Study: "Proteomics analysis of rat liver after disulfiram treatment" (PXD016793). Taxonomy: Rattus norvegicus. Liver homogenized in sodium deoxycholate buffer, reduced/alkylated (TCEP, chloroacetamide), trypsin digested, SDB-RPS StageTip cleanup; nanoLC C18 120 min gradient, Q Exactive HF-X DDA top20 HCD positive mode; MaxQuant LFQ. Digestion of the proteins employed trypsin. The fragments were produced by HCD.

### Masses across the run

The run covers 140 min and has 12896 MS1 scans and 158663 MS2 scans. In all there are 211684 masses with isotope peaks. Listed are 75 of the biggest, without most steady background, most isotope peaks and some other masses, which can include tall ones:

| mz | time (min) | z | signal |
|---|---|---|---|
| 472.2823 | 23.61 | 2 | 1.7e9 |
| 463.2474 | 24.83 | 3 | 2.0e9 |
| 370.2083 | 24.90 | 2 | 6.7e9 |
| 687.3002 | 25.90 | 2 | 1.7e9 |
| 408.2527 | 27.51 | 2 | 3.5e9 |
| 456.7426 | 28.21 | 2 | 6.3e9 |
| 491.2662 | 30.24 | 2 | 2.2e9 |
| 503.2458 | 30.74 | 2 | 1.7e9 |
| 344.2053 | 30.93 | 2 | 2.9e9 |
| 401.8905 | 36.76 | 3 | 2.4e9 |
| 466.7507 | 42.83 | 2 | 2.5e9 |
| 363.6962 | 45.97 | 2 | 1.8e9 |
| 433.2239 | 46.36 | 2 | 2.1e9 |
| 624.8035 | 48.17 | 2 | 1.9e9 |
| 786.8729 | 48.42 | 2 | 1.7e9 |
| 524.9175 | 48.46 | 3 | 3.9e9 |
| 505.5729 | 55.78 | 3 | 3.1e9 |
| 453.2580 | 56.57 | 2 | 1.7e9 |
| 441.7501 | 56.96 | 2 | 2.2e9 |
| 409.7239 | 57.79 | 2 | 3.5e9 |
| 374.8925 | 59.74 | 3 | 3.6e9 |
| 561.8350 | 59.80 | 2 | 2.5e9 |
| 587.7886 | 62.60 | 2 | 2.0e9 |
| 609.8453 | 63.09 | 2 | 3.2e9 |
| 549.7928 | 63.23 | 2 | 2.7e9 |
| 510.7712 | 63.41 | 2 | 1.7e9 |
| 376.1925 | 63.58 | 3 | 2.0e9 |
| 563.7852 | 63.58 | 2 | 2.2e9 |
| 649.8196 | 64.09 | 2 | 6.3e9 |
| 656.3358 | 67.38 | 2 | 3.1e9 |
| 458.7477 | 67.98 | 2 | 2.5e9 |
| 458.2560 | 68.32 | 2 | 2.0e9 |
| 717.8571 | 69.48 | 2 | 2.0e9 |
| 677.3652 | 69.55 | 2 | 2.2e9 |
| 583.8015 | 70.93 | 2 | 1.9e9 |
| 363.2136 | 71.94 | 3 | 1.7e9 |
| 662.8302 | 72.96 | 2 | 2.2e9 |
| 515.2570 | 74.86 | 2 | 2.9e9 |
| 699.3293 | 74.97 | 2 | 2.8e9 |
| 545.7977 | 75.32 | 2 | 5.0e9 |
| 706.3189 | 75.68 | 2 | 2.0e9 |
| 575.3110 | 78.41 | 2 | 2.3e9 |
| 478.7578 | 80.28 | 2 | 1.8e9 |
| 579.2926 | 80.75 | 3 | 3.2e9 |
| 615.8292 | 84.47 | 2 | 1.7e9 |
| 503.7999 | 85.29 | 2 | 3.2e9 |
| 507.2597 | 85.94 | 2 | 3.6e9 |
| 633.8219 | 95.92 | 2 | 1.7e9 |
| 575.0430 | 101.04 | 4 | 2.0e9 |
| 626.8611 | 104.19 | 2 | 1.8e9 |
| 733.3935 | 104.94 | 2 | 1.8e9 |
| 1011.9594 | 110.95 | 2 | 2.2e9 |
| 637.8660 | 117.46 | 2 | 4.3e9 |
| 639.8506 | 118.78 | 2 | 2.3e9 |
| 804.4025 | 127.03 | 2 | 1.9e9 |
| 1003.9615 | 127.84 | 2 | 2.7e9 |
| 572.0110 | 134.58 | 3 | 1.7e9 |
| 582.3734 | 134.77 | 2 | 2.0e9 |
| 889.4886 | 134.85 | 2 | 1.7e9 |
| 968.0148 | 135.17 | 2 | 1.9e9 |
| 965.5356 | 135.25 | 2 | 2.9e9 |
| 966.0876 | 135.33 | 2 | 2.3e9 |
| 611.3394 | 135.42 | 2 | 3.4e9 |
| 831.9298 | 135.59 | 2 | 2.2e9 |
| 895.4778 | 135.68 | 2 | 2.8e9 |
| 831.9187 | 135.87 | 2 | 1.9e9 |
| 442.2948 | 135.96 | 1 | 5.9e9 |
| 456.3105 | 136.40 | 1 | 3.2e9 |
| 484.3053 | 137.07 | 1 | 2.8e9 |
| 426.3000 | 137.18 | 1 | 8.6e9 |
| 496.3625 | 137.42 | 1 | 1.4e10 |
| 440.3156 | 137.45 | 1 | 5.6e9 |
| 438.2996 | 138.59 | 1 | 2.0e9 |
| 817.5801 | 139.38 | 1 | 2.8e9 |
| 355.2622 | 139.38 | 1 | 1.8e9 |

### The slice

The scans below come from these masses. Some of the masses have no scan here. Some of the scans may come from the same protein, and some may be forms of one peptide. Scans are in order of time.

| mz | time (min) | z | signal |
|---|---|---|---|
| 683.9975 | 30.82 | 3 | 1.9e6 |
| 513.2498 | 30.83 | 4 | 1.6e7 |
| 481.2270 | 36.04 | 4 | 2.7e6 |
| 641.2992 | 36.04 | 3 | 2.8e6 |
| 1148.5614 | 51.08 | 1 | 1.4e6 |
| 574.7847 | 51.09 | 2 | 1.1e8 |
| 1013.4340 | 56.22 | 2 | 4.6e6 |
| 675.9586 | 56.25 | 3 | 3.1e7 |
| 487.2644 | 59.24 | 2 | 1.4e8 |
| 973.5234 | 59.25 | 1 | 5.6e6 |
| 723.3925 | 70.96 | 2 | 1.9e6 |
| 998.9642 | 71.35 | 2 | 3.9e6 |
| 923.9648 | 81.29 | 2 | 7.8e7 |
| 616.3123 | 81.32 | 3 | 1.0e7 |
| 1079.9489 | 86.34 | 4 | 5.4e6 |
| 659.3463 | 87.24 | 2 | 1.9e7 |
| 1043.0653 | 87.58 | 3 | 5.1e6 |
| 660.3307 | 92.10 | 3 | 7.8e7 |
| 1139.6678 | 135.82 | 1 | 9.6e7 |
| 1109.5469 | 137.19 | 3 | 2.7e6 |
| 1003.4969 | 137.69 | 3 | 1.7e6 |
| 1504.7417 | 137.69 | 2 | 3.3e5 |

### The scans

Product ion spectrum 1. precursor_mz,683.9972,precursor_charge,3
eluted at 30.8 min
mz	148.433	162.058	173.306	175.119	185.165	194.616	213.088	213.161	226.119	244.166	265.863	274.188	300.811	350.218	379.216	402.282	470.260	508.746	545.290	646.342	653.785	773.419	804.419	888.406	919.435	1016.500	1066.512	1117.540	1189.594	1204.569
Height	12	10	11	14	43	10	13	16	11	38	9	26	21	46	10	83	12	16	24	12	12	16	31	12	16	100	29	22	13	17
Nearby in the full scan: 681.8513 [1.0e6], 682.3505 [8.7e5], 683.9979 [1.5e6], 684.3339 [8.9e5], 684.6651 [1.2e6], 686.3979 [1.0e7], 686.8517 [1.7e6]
Possible sequences:
* VLHAQC(cam)HSTPDSAEDVRK (99%)
Source protein: Alpha-2-HS-glycoprotein (Ahsg, P24090)
Marked peaks: 402.282 -> y3 | 646.342 -> y5 | 804.419 -> y7 | 919.435 -> y8 | 1016.500 -> y9 | 508.746 -> y9²⁺ | 1117.540 -> y10 | 1204.569 -> y11 | 213.161 -> b2 | 350.218 -> b3 | 185.165 -> a2

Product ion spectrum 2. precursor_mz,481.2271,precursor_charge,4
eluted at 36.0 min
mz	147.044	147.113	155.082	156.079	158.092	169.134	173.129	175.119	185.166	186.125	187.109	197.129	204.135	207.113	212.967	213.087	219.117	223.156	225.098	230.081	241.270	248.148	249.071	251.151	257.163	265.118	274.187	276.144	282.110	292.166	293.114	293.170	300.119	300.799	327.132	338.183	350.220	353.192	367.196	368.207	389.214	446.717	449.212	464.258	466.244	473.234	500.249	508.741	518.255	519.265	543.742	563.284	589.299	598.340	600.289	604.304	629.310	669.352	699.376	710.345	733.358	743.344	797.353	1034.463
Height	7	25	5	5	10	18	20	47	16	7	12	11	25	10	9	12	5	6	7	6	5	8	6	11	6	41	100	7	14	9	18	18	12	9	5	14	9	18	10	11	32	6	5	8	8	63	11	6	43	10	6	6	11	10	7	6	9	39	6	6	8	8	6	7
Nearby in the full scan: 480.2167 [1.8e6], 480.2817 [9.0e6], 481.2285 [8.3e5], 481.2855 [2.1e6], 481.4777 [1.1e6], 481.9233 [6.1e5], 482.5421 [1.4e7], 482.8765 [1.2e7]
Relative to scan 1, this peptide measures about 128.09 Da lighter. Recurring here: scan 1's b3. Moved by the same mass: scan 1's y3 to 274.187 (y2 here), y5 to 518.255 (y4 here).
Possible sequences:
* VLHAQC(cam)HSTPDSAEDVR (90%)
Source protein: Alpha-2-HS-glycoprotein (Ahsg, P24090)
Marked peaks: 175.119 -> y1 | 274.187 -> y2 | 389.214 -> y3 | 518.255 -> y4 | 589.299 -> y5 | 350.220 -> b3 | 158.092 -> y1-NH3 | 257.163 -> y2-NH3 | 500.249 -> y4-H2O | 508.741 -> b9-H2O²⁺ | 185.166 -> a2 | 282.110 -> PDS-H2O internal | 300.119 -> PDS internal

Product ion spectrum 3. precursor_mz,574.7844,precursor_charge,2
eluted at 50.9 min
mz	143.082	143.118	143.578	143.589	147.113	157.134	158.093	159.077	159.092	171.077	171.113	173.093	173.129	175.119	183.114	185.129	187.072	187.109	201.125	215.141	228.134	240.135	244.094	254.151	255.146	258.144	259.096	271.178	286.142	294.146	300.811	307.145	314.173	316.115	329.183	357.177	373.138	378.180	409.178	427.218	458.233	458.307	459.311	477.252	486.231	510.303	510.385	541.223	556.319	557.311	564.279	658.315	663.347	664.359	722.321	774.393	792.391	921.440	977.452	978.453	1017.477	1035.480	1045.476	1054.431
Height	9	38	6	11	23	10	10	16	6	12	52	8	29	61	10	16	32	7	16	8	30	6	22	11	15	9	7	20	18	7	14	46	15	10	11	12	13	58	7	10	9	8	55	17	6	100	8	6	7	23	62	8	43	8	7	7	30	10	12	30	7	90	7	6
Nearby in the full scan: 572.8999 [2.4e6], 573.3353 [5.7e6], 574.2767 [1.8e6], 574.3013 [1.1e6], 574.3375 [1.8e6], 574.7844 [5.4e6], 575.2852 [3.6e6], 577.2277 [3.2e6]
Possible sequences:
* LGGEEVSVAC(cam)K (99%)
Source protein: Alpha-2-HS-glycoprotein (Ahsg, P24090)
Marked peaks: 147.113 -> y1 | 307.145 -> y2 | 378.180 -> y3 | 477.252 -> y4 | 564.279 -> y5 | 663.347 -> y6 | 792.391 -> y7 | 921.440 -> y8 | 978.453 -> y9 | 1035.480 -> y10 | 171.113 -> b2 | 228.134 -> b3 | 357.177 -> b4 | 1017.477 -> y10-H2O | 143.118 -> a2 | 329.183 -> a4 | 159.077 -> GE-CO internal | 187.072 -> GE internal | 187.109 -> VS internal | 240.135 -> SVA-H2O internal | 244.094 -> GGE internal | 258.144 -> SVA internal | 316.115 -> GEE internal | 373.138 -> GGEE internal

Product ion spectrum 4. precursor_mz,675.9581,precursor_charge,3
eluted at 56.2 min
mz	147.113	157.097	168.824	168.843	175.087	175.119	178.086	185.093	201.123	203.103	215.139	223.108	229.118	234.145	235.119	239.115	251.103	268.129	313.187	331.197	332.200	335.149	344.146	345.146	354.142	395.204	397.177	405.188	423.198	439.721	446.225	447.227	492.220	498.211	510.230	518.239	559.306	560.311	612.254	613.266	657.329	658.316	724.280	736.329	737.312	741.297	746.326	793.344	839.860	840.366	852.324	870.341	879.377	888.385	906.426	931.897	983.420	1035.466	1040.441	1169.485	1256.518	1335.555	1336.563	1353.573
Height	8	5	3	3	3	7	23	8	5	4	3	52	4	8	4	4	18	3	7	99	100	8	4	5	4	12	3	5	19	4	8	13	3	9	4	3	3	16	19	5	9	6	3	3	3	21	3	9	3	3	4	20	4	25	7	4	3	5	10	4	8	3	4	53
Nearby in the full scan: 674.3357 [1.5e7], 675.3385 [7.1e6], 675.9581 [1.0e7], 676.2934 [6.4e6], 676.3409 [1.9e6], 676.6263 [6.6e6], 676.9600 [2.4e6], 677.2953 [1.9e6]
Possible sequences:
* YSPSTHPSEGLEENYC(cam)R (99%)
Source protein: Plasminogen (Plg, Q01177)
Marked peaks: 175.119 -> y1 | 335.149 -> y2 | 498.211 -> y3 | 612.254 -> y4 | 741.297 -> y5 | 870.341 -> y6 | 983.420 -> y7 | 492.220 -> y7²⁺ | 1040.441 -> y8 | 1169.485 -> y9 | 1256.518 -> y10 | 1353.573 -> y11 | 839.860 -> y14²⁺ | 888.385 -> y15²⁺ | 931.897 -> y16²⁺ | 251.103 -> b2 | 852.324 -> y6-H2O | 1335.555 -> y11-H2O | 737.312 -> y12-NH3²⁺ | 879.377 -> y15-H2O²⁺ | 223.108 -> a2 | 423.198 -> PSTH internal | 840.366 -> y14²⁺ isotope | 1336.563 -> y11-H2O isotope

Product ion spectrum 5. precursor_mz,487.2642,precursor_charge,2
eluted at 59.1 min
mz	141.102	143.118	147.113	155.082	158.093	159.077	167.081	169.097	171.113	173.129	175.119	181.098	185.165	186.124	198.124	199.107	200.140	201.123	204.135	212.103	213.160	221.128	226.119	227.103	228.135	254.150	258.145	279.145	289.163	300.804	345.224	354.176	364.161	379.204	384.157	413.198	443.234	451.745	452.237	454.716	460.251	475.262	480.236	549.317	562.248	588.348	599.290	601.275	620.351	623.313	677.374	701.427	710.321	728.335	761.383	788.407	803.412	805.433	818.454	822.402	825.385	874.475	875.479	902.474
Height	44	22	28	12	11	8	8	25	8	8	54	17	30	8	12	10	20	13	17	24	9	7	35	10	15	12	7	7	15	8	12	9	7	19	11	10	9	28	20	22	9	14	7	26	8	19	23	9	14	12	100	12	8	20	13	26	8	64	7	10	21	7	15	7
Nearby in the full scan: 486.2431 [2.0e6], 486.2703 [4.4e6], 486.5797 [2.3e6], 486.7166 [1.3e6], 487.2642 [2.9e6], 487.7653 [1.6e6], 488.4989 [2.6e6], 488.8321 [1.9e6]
Possible sequences:
* APQGAGLGFR (99%)
Source protein: Alpha-2-HS-glycoprotein (Ahsg, P24090)
Marked peaks: 175.119 -> y1 | 379.204 -> y3 | 549.317 -> y5 | 620.351 -> y6 | 677.374 -> y7 | 805.433 -> y8 | 902.474 -> y9 | 451.745 -> y9²⁺ | 169.097 -> b2 | 354.176 -> b4 | 158.093 -> y1-NH3 | 475.262 -> y4-NH3 | 788.407 -> y8-NH3 | 443.234 -> y9-NH3²⁺ | 279.145 -> b3-H2O | 141.102 -> a2 | 143.118 -> GL-CO internal | 171.113 -> GL internal | 198.124 -> PQ-CO internal | 226.119 -> PQ internal | 228.135 -> GLG internal

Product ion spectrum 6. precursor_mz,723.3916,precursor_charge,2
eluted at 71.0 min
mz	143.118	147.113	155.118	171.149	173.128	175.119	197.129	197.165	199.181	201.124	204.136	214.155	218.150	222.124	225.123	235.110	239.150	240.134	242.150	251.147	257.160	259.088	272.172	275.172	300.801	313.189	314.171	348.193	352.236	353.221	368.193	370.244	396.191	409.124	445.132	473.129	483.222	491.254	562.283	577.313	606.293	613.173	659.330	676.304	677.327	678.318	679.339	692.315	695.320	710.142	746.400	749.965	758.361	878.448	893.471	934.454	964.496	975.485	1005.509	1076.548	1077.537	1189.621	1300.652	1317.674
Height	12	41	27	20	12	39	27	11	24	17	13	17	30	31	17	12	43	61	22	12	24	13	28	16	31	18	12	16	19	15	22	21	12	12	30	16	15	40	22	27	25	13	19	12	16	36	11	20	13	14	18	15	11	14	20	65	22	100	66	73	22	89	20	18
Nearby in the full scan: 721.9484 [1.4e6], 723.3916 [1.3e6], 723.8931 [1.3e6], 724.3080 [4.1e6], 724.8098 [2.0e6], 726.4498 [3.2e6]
Possible sequences:
* KQLAAGSIADC(cam)LAK (99%)
Source protein: Plasminogen (Plg, Q01177)
Marked peaks: 147.113 -> y1 | 218.150 -> y2 | 606.293 -> y5 | 677.327 -> y6 | 1005.509 -> y10 | 1076.548 -> y11 | 1189.621 -> y12 | 1317.674 -> y13 | 257.160 -> b2 | 370.244 -> b3 | 201.124 -> y2-NH3 | 1300.652 -> y13-NH3 | 239.150 -> b2-H2O | 240.134 -> b2-NH3 | 352.236 -> b3-H2O | 353.221 -> b3-NH3 | 214.155 -> QL-CO internal | 242.150 -> QL internal | 313.189 -> QLA internal

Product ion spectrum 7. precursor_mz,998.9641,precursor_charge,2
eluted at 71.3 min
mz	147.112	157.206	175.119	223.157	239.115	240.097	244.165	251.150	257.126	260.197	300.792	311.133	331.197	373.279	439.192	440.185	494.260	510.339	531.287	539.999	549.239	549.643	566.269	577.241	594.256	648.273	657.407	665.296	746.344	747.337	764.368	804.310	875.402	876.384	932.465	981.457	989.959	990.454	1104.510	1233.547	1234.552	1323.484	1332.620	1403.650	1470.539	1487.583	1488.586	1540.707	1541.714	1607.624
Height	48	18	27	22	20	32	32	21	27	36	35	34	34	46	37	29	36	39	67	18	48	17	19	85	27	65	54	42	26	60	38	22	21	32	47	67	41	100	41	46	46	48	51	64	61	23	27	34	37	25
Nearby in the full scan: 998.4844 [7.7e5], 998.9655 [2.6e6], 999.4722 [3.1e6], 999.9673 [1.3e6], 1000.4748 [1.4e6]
Possible sequences:
* QQAEHAVEGDC(cam)DFHILK (99%)
Source protein: Alpha-2-HS-glycoprotein (Ahsg, P24090)
Marked peaks: 147.112 -> y1 | 260.197 -> y2 | 373.279 -> y3 | 510.339 -> y4 | 657.407 -> y5 | 932.465 -> y7 | 1104.510 -> y9 | 1233.547 -> y10 | 1332.620 -> y11 | 1403.650 -> y12 | 1540.707 -> y13 | 257.126 -> b2 | 594.256 -> b5 | 665.296 -> b6 | 764.368 -> b7 | 1487.583 -> b13 | 239.115 -> b2-H2O | 240.097 -> b2-NH3 | 311.133 -> b3-NH3 | 439.192 -> b4-H2O | 577.241 -> b5-NH3 | 648.273 -> b6-NH3 | 746.344 -> b7-H2O | 747.337 -> b7-NH3 | 875.402 -> b8-H2O | 876.384 -> b8-NH3 | 1323.484 -> b12-NH3 | 1470.539 -> b13-NH3 | 1607.624 -> b14-NH3 | 804.310 -> b14-NH3²⁺ | 566.269 -> a5 | 989.959 -> prec-H2O²⁺ | 990.454 -> prec-NH3²⁺ | 251.150 -> HI internal | 1234.552 -> y10 isotope | 1488.586 -> b13 isotope | 1541.714 -> y13 isotope

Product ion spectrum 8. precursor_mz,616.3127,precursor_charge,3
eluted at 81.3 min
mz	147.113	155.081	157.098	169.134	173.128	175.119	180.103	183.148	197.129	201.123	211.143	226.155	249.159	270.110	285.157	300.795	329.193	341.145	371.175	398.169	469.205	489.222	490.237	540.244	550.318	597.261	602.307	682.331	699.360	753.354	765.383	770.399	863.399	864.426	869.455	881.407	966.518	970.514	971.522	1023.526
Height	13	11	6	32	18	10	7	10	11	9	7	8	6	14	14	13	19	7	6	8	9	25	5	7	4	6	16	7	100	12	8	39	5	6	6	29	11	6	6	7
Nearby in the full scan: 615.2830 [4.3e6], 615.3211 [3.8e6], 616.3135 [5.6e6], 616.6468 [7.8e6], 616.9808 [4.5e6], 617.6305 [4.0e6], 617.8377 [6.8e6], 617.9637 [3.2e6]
Possible sequences:
* VGQPGDAGAAGPVAPLC(cam)PGR (99%)
Source protein: Alpha-2-HS-glycoprotein (Ahsg, P24090)
Marked peaks: 175.119 -> y1 | 329.193 -> y3 | 489.222 -> y4 | 602.307 -> y5 | 699.360 -> y6 | 770.399 -> y7 | 869.455 -> y8 | 966.518 -> y9 | 1023.526 -> y10 | 157.098 -> b2 | 285.157 -> b3 | 753.354 -> b9 | 881.407 -> b11 | 682.331 -> y6-NH3 | 863.399 -> b11-H2O | 155.081 -> PG internal | 169.134 -> PV-CO internal | 183.148 -> PL-CO internal | 197.129 -> PV internal | 211.143 -> PL internal | 270.110 -> PGD internal | 341.145 -> PGDA internal | 371.175 -> PLC(cam) internal | 398.169 -> QPGD internal | 469.205 -> PGDAGA internal

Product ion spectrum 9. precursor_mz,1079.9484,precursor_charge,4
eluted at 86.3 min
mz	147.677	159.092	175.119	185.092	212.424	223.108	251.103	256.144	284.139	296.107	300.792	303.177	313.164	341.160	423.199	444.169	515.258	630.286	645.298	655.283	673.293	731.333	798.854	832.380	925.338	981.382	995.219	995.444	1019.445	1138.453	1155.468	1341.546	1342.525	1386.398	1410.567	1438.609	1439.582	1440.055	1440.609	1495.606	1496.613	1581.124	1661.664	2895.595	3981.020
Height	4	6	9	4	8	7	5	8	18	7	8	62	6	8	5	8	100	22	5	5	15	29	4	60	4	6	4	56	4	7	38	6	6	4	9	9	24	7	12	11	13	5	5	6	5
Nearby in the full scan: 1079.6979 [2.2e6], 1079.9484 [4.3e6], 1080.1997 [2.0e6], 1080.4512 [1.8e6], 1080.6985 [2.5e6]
Possible sequences:
* YSPSTHPSEGLEENYC(cam)RNPDNDEQGPWC(cam)YTTDPDQR picked at isotope +2 (35%)
* YSPSTHPSEGLEENYC(cam)RNPDN(deam)DEQGPWC(cam)YTTDPDQR picked at isotope +1 (15%)
* YSPSTHPSEGLEENYC(cam)RN(deam)PDNDEQGPWC(cam)YTTDPDQR picked at isotope +1 (15%)
* YSPSTHPSEGLEEN(deam)YC(cam)RNPDNDEQGPWC(cam)YTTDPDQR picked at isotope +1 (15%)
* something unlisted (20%)
The extra dalton could be deamidation or an isotope peak.
Source protein: Plasminogen (Plg, Q01177)
Marked peaks (top candidate): 175.119 -> y1 | 303.177 -> y2 | 515.258 -> y4 | 630.286 -> y5 | 731.333 -> y6 | 832.380 -> y7 | 995.444 -> y8 | 1155.468 -> y9 | 1341.546 -> y10 | 1438.609 -> y11 | 251.103 -> b2 | 673.293 -> b6 | 1410.567 -> b24²⁺ | 1138.453 -> y9-NH3 | 655.283 -> b6-H2O | 223.108 -> a2 | 645.298 -> a6 | 185.092 -> SP internal | 256.144 -> PW-CO internal | 284.139 -> PW internal | 341.160 -> GPW internal | 423.199 -> PSTH internal | 444.169 -> PWC(cam) internal | 159.092 -> W immonium

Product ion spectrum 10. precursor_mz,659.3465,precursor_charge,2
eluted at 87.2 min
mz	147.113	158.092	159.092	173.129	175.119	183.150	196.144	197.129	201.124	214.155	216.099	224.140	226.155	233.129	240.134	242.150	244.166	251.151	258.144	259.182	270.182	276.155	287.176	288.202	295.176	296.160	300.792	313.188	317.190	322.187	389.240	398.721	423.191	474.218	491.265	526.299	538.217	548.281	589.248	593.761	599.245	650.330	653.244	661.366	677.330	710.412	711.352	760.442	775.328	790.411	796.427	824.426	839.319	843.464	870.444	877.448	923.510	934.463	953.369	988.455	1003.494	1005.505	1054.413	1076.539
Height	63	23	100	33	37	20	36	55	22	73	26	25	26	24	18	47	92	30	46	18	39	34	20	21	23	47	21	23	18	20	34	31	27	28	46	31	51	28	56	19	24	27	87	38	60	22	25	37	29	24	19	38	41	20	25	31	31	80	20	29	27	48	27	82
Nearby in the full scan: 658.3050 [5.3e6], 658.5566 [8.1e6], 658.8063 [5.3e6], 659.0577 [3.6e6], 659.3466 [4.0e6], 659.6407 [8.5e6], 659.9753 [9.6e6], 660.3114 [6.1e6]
Compared with scan 6, this peptide measures about 128.09 Da lighter. Shared peaks include that scan's y1, y6, y10 and y11. Shifted by that mass: scan 6's b3 to 242.150 (b2 here).
Possible sequences:
* QLAAGSIADC(cam)LAK (99%)
Source protein: Plasminogen (Plg, Q01177)
Marked peaks: 147.113 -> y1 | 491.265 -> y4 | 677.330 -> y6 | 790.411 -> y7 | 877.448 -> y8 | 934.463 -> y9 | 1005.505 -> y10 | 1076.539 -> y11 | 242.150 -> b2 | 313.188 -> b3 | 201.124 -> y2-NH3 | 224.140 -> b2-H2O | 295.176 -> b3-H2O | 296.160 -> b3-NH3 | 214.155 -> a2 | 216.099 -> AGS internal | 240.134 -> GSI-H2O internal | 258.144 -> GSI internal

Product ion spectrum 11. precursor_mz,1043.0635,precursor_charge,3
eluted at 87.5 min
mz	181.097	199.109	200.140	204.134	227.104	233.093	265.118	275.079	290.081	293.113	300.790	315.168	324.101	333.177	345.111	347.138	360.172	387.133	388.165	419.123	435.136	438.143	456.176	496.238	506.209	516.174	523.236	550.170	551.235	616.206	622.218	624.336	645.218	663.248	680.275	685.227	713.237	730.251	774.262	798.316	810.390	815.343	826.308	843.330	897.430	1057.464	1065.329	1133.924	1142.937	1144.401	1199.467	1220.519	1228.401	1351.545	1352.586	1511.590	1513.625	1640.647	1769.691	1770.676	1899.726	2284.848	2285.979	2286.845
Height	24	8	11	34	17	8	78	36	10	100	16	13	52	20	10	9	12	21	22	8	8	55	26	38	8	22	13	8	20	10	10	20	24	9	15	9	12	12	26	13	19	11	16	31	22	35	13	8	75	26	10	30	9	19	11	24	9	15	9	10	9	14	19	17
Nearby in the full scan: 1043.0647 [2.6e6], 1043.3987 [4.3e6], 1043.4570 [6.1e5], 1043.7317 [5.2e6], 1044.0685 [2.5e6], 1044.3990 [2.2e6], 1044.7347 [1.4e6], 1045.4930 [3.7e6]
Possible sequences:
* YEYC(cam)NIPEC(cam)EEEC(cam)MYC(cam)SGEKYEGK (99%)
Source protein: Plasminogen (Plg, Q01177)
Marked peaks: 204.134 -> y2 | 333.177 -> y3 | 496.238 -> y4 | 624.336 -> y5 | 810.390 -> y7 | 897.430 -> y8 | 1057.464 -> y9 | 1220.519 -> y10 | 1351.545 -> y11 | 1511.590 -> y12 | 1640.647 -> y13 | 1769.691 -> y14 | 2284.848 -> y18 | 1142.937 -> y18²⁺ | 1199.467 -> y19²⁺ | 293.113 -> b2 | 456.176 -> b3 | 616.206 -> b4 | 730.251 -> b5 | 843.330 -> b6 | 315.168 -> y3-H2O | 1133.924 -> y18-H2O²⁺ | 826.308 -> b6-NH3 | 265.118 -> a2 | 815.343 -> a6 | 199.109 -> PE-CO internal | 227.104 -> PE internal | 275.079 -> C(cam)N internal | 290.081 -> EC(cam) internal | 324.101 -> YC(cam) internal | 387.133 -> PEC(cam) internal | 388.165 -> C(cam)NI internal | 419.123 -> EC(cam)E internal | 438.143 -> YC(cam)N internal | 516.174 -> PEC(cam)E internal | 645.218 -> PEC(cam)EE internal | 774.262 -> PEC(cam)EEE internal

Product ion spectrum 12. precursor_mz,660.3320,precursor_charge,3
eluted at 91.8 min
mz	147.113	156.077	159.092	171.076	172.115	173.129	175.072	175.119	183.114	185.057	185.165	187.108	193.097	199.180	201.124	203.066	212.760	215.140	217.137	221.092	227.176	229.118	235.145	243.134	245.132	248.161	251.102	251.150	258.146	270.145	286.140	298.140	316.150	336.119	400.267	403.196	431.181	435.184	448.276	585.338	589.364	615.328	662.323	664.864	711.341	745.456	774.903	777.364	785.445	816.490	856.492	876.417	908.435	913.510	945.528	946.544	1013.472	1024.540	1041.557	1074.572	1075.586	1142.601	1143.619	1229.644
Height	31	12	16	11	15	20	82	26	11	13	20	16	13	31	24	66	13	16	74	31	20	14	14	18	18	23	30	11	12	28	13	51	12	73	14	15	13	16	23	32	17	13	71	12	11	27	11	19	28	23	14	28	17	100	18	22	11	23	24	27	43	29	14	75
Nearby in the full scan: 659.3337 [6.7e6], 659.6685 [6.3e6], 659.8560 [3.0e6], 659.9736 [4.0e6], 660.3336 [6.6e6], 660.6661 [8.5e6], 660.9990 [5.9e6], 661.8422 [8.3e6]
Possible sequences:
* DSLDGYVSTQGASLHSLTK (99%)
Source protein: Plasminogen (Plg, Q01177)
Marked peaks: 147.113 -> y1 | 248.161 -> y2 | 448.276 -> y4 | 585.338 -> y5 | 785.445 -> y7 | 856.492 -> y8 | 913.510 -> y9 | 1041.557 -> y10 | 1142.601 -> y11 | 1229.644 -> y12 | 615.328 -> y12²⁺ | 664.864 -> y13²⁺ | 774.903 -> y15²⁺ | 203.066 -> b2 | 316.150 -> b3 | 431.181 -> b4 | 1024.540 -> y10-NH3 | 185.057 -> b2-H2O | 298.140 -> b3-H2O | 908.435 -> b18-NH3²⁺ | 175.072 -> a2 | 173.129 -> SL-CO internal | 183.114 -> SL-H2O internal | 187.108 -> VS internal | 193.097 -> GY-CO internal | 201.124 -> SL internal | 215.140 -> LT internal | 221.092 -> GY internal | 229.118 -> LD internal | 251.150 -> LH internal | 286.140 -> LDG internal | 336.119 -> DGY internal | 435.184 -> DGYV internal

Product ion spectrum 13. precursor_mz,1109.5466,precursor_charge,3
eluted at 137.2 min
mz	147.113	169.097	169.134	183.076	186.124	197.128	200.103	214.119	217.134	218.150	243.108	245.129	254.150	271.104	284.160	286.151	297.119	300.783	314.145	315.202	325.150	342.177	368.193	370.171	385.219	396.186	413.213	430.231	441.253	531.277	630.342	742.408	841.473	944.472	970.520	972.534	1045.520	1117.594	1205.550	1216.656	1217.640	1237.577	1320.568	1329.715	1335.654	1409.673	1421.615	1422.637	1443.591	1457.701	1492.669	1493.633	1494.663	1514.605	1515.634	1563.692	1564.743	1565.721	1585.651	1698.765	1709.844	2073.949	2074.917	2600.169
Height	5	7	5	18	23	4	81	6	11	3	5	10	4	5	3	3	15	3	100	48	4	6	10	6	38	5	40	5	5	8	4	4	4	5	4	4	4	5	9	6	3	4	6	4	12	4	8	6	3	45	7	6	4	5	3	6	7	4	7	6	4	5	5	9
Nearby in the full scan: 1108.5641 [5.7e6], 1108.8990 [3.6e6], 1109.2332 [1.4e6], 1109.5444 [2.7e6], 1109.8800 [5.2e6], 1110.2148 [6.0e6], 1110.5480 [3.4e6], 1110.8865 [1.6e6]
Possible sequences: no confident match

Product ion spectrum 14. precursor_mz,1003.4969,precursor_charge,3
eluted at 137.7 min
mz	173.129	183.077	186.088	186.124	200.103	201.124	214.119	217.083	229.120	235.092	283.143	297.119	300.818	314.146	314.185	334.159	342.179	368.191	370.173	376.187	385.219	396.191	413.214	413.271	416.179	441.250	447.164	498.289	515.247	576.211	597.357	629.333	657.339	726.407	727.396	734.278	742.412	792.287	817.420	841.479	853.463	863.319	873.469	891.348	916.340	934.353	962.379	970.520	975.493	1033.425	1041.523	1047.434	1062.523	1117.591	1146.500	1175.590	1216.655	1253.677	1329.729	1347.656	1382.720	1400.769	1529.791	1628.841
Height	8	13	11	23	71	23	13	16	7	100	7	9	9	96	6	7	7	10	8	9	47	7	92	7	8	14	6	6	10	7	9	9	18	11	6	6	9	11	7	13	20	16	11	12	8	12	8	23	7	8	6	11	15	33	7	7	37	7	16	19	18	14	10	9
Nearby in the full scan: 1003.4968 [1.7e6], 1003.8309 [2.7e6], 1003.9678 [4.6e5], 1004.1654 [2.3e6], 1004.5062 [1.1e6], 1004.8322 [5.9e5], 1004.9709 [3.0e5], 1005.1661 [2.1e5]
Possible sequences:
* AQNVPFPVSTLVEFVIAATDC(cam)TGQEVTD (90%)
Source protein: Alpha-2-HS-glycoprotein (Ahsg, P24090)
Marked peaks: 235.092 -> y2 | 334.159 -> y3 | 200.103 -> b2 | 314.146 -> b3 | 413.214 -> b4 | 657.339 -> b6 | 853.463 -> b8 | 1041.523 -> b10 | 1253.677 -> b12 | 1382.720 -> b13 | 1529.791 -> b14 | 1628.841 -> b15 | 217.083 -> y2-H2O | 891.348 -> y8-H2O | 183.077 -> b2-NH3 | 297.119 -> b3-NH3 | 396.191 -> b4-NH3 | 385.219 -> a4 | 173.129 -> VT-CO internal | 186.088 -> GQ internal | 186.124 -> NV-CO internal | 201.124 -> VT internal | 214.119 -> NV internal | 229.120 -> VE internal | 342.179 -> QNV internal | 376.187 -> VEF internal | 416.179 -> TGQE internal | 441.250 -> VPFP internal | 447.164 -> C(cam)TGQ internal | 498.289 -> PVSTL internal | 597.357 -> PVSTLV internal

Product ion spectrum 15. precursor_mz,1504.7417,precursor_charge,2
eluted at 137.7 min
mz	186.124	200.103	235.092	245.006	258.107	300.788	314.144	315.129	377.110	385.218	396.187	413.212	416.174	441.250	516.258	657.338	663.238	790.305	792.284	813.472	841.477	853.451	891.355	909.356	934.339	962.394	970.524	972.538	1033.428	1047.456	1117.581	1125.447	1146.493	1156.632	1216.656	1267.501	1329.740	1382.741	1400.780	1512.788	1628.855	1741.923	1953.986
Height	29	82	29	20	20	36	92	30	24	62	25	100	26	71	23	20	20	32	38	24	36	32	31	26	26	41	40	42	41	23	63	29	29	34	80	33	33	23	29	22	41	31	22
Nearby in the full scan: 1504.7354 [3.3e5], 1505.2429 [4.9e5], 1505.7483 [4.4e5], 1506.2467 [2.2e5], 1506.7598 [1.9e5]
The same neutral mass as scan 14, at another charge and at about the same time. Shared peaks include scan 14's b2, b3, b4, b6, b8, b13, b15 and y2.
Possible sequences:
* AQNVPFPVSTLVEFVIAATDC(cam)TGQEVTD (90%)
Source protein: Alpha-2-HS-glycoprotein (Ahsg, P24090)
Marked peaks: 235.092 -> y2 | 909.356 -> y8 | 1125.447 -> y10 | 1267.501 -> y12 | 200.103 -> b2 | 314.144 -> b3 | 413.212 -> b4 | 657.338 -> b6 | 853.451 -> b8 | 1382.741 -> b13 | 1628.855 -> b15 | 1741.923 -> b16 | 891.355 -> y8-H2O | 396.187 -> b4-NH3 | 385.218 -> a4 | 315.129 -> GQE internal | 377.110 -> TDC(cam) internal | 416.174 -> TGQE internal | 441.250 -> VPFP internal

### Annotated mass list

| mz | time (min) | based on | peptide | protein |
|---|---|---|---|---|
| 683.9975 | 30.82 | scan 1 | VLHAQC(cam)HSTPDSAEDVRK | Ahsg |
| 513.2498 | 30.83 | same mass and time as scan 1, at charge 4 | VLHAQC(cam)HSTPDSAEDVRK | Ahsg |
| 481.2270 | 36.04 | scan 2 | VLHAQC(cam)HSTPDSAEDVR | Ahsg |
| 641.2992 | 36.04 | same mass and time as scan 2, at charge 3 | VLHAQC(cam)HSTPDSAEDVR | Ahsg |
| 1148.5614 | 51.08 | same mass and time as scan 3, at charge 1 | LGGEEVSVAC(cam)K | Ahsg |
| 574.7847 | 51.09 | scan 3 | LGGEEVSVAC(cam)K | Ahsg |
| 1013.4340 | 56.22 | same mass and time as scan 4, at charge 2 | YSPSTHPSEGLEENYC(cam)R | Plg |
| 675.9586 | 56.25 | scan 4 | YSPSTHPSEGLEENYC(cam)R | Plg |
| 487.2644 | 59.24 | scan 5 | APQGAGLGFR | Ahsg |
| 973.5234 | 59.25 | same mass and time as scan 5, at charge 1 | APQGAGLGFR | Ahsg |
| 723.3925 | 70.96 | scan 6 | KQLAAGSIADC(cam)LAK | Plg |
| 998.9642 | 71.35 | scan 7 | QQAEHAVEGDC(cam)DFHILK | Ahsg |
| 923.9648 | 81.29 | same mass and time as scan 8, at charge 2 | VGQPGDAGAAGPVAPLC(cam)PGR | Ahsg |
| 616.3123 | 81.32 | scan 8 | VGQPGDAGAAGPVAPLC(cam)PGR | Ahsg |
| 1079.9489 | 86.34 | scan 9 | YSPSTHPSEGLEENYC(cam)RNPDNDEQGPWC(cam)YTTDPDQR picked at isotope +2 (uncertain) | Plg |
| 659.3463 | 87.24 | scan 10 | QLAAGSIADC(cam)LAK | Plg |
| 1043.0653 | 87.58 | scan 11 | YEYC(cam)NIPEC(cam)EEEC(cam)MYC(cam)SGEKYEGK | Plg |
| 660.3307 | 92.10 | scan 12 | DSLDGYVSTQGASLHSLTK | Plg |
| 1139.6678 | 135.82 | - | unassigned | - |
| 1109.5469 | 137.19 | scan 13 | unassigned | - |
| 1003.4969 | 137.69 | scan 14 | AQNVPFPVSTLVEFVIAATDC(cam)TGQEVTD | Ahsg |
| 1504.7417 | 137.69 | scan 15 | AQNVPFPVSTLVEFVIAATDC(cam)TGQEVTD | Ahsg |

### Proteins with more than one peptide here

- Scans 1, 2, 3, 5, 7, 8, 14 and 15: 7 peptides of Alpha-2-HS-glycoprotein (Ahsg, P24090). These scans cover residues 19-28, 104-120, 127-144, 188-215, 238-248 and 327-346 of its 352 residues.
- Scans 4, 6, 9, 10, 11 and 12: 6 peptides of Plasminogen (Plg, Q01177). These scans cover residues 20-52 and 137-196 of its 812 residues.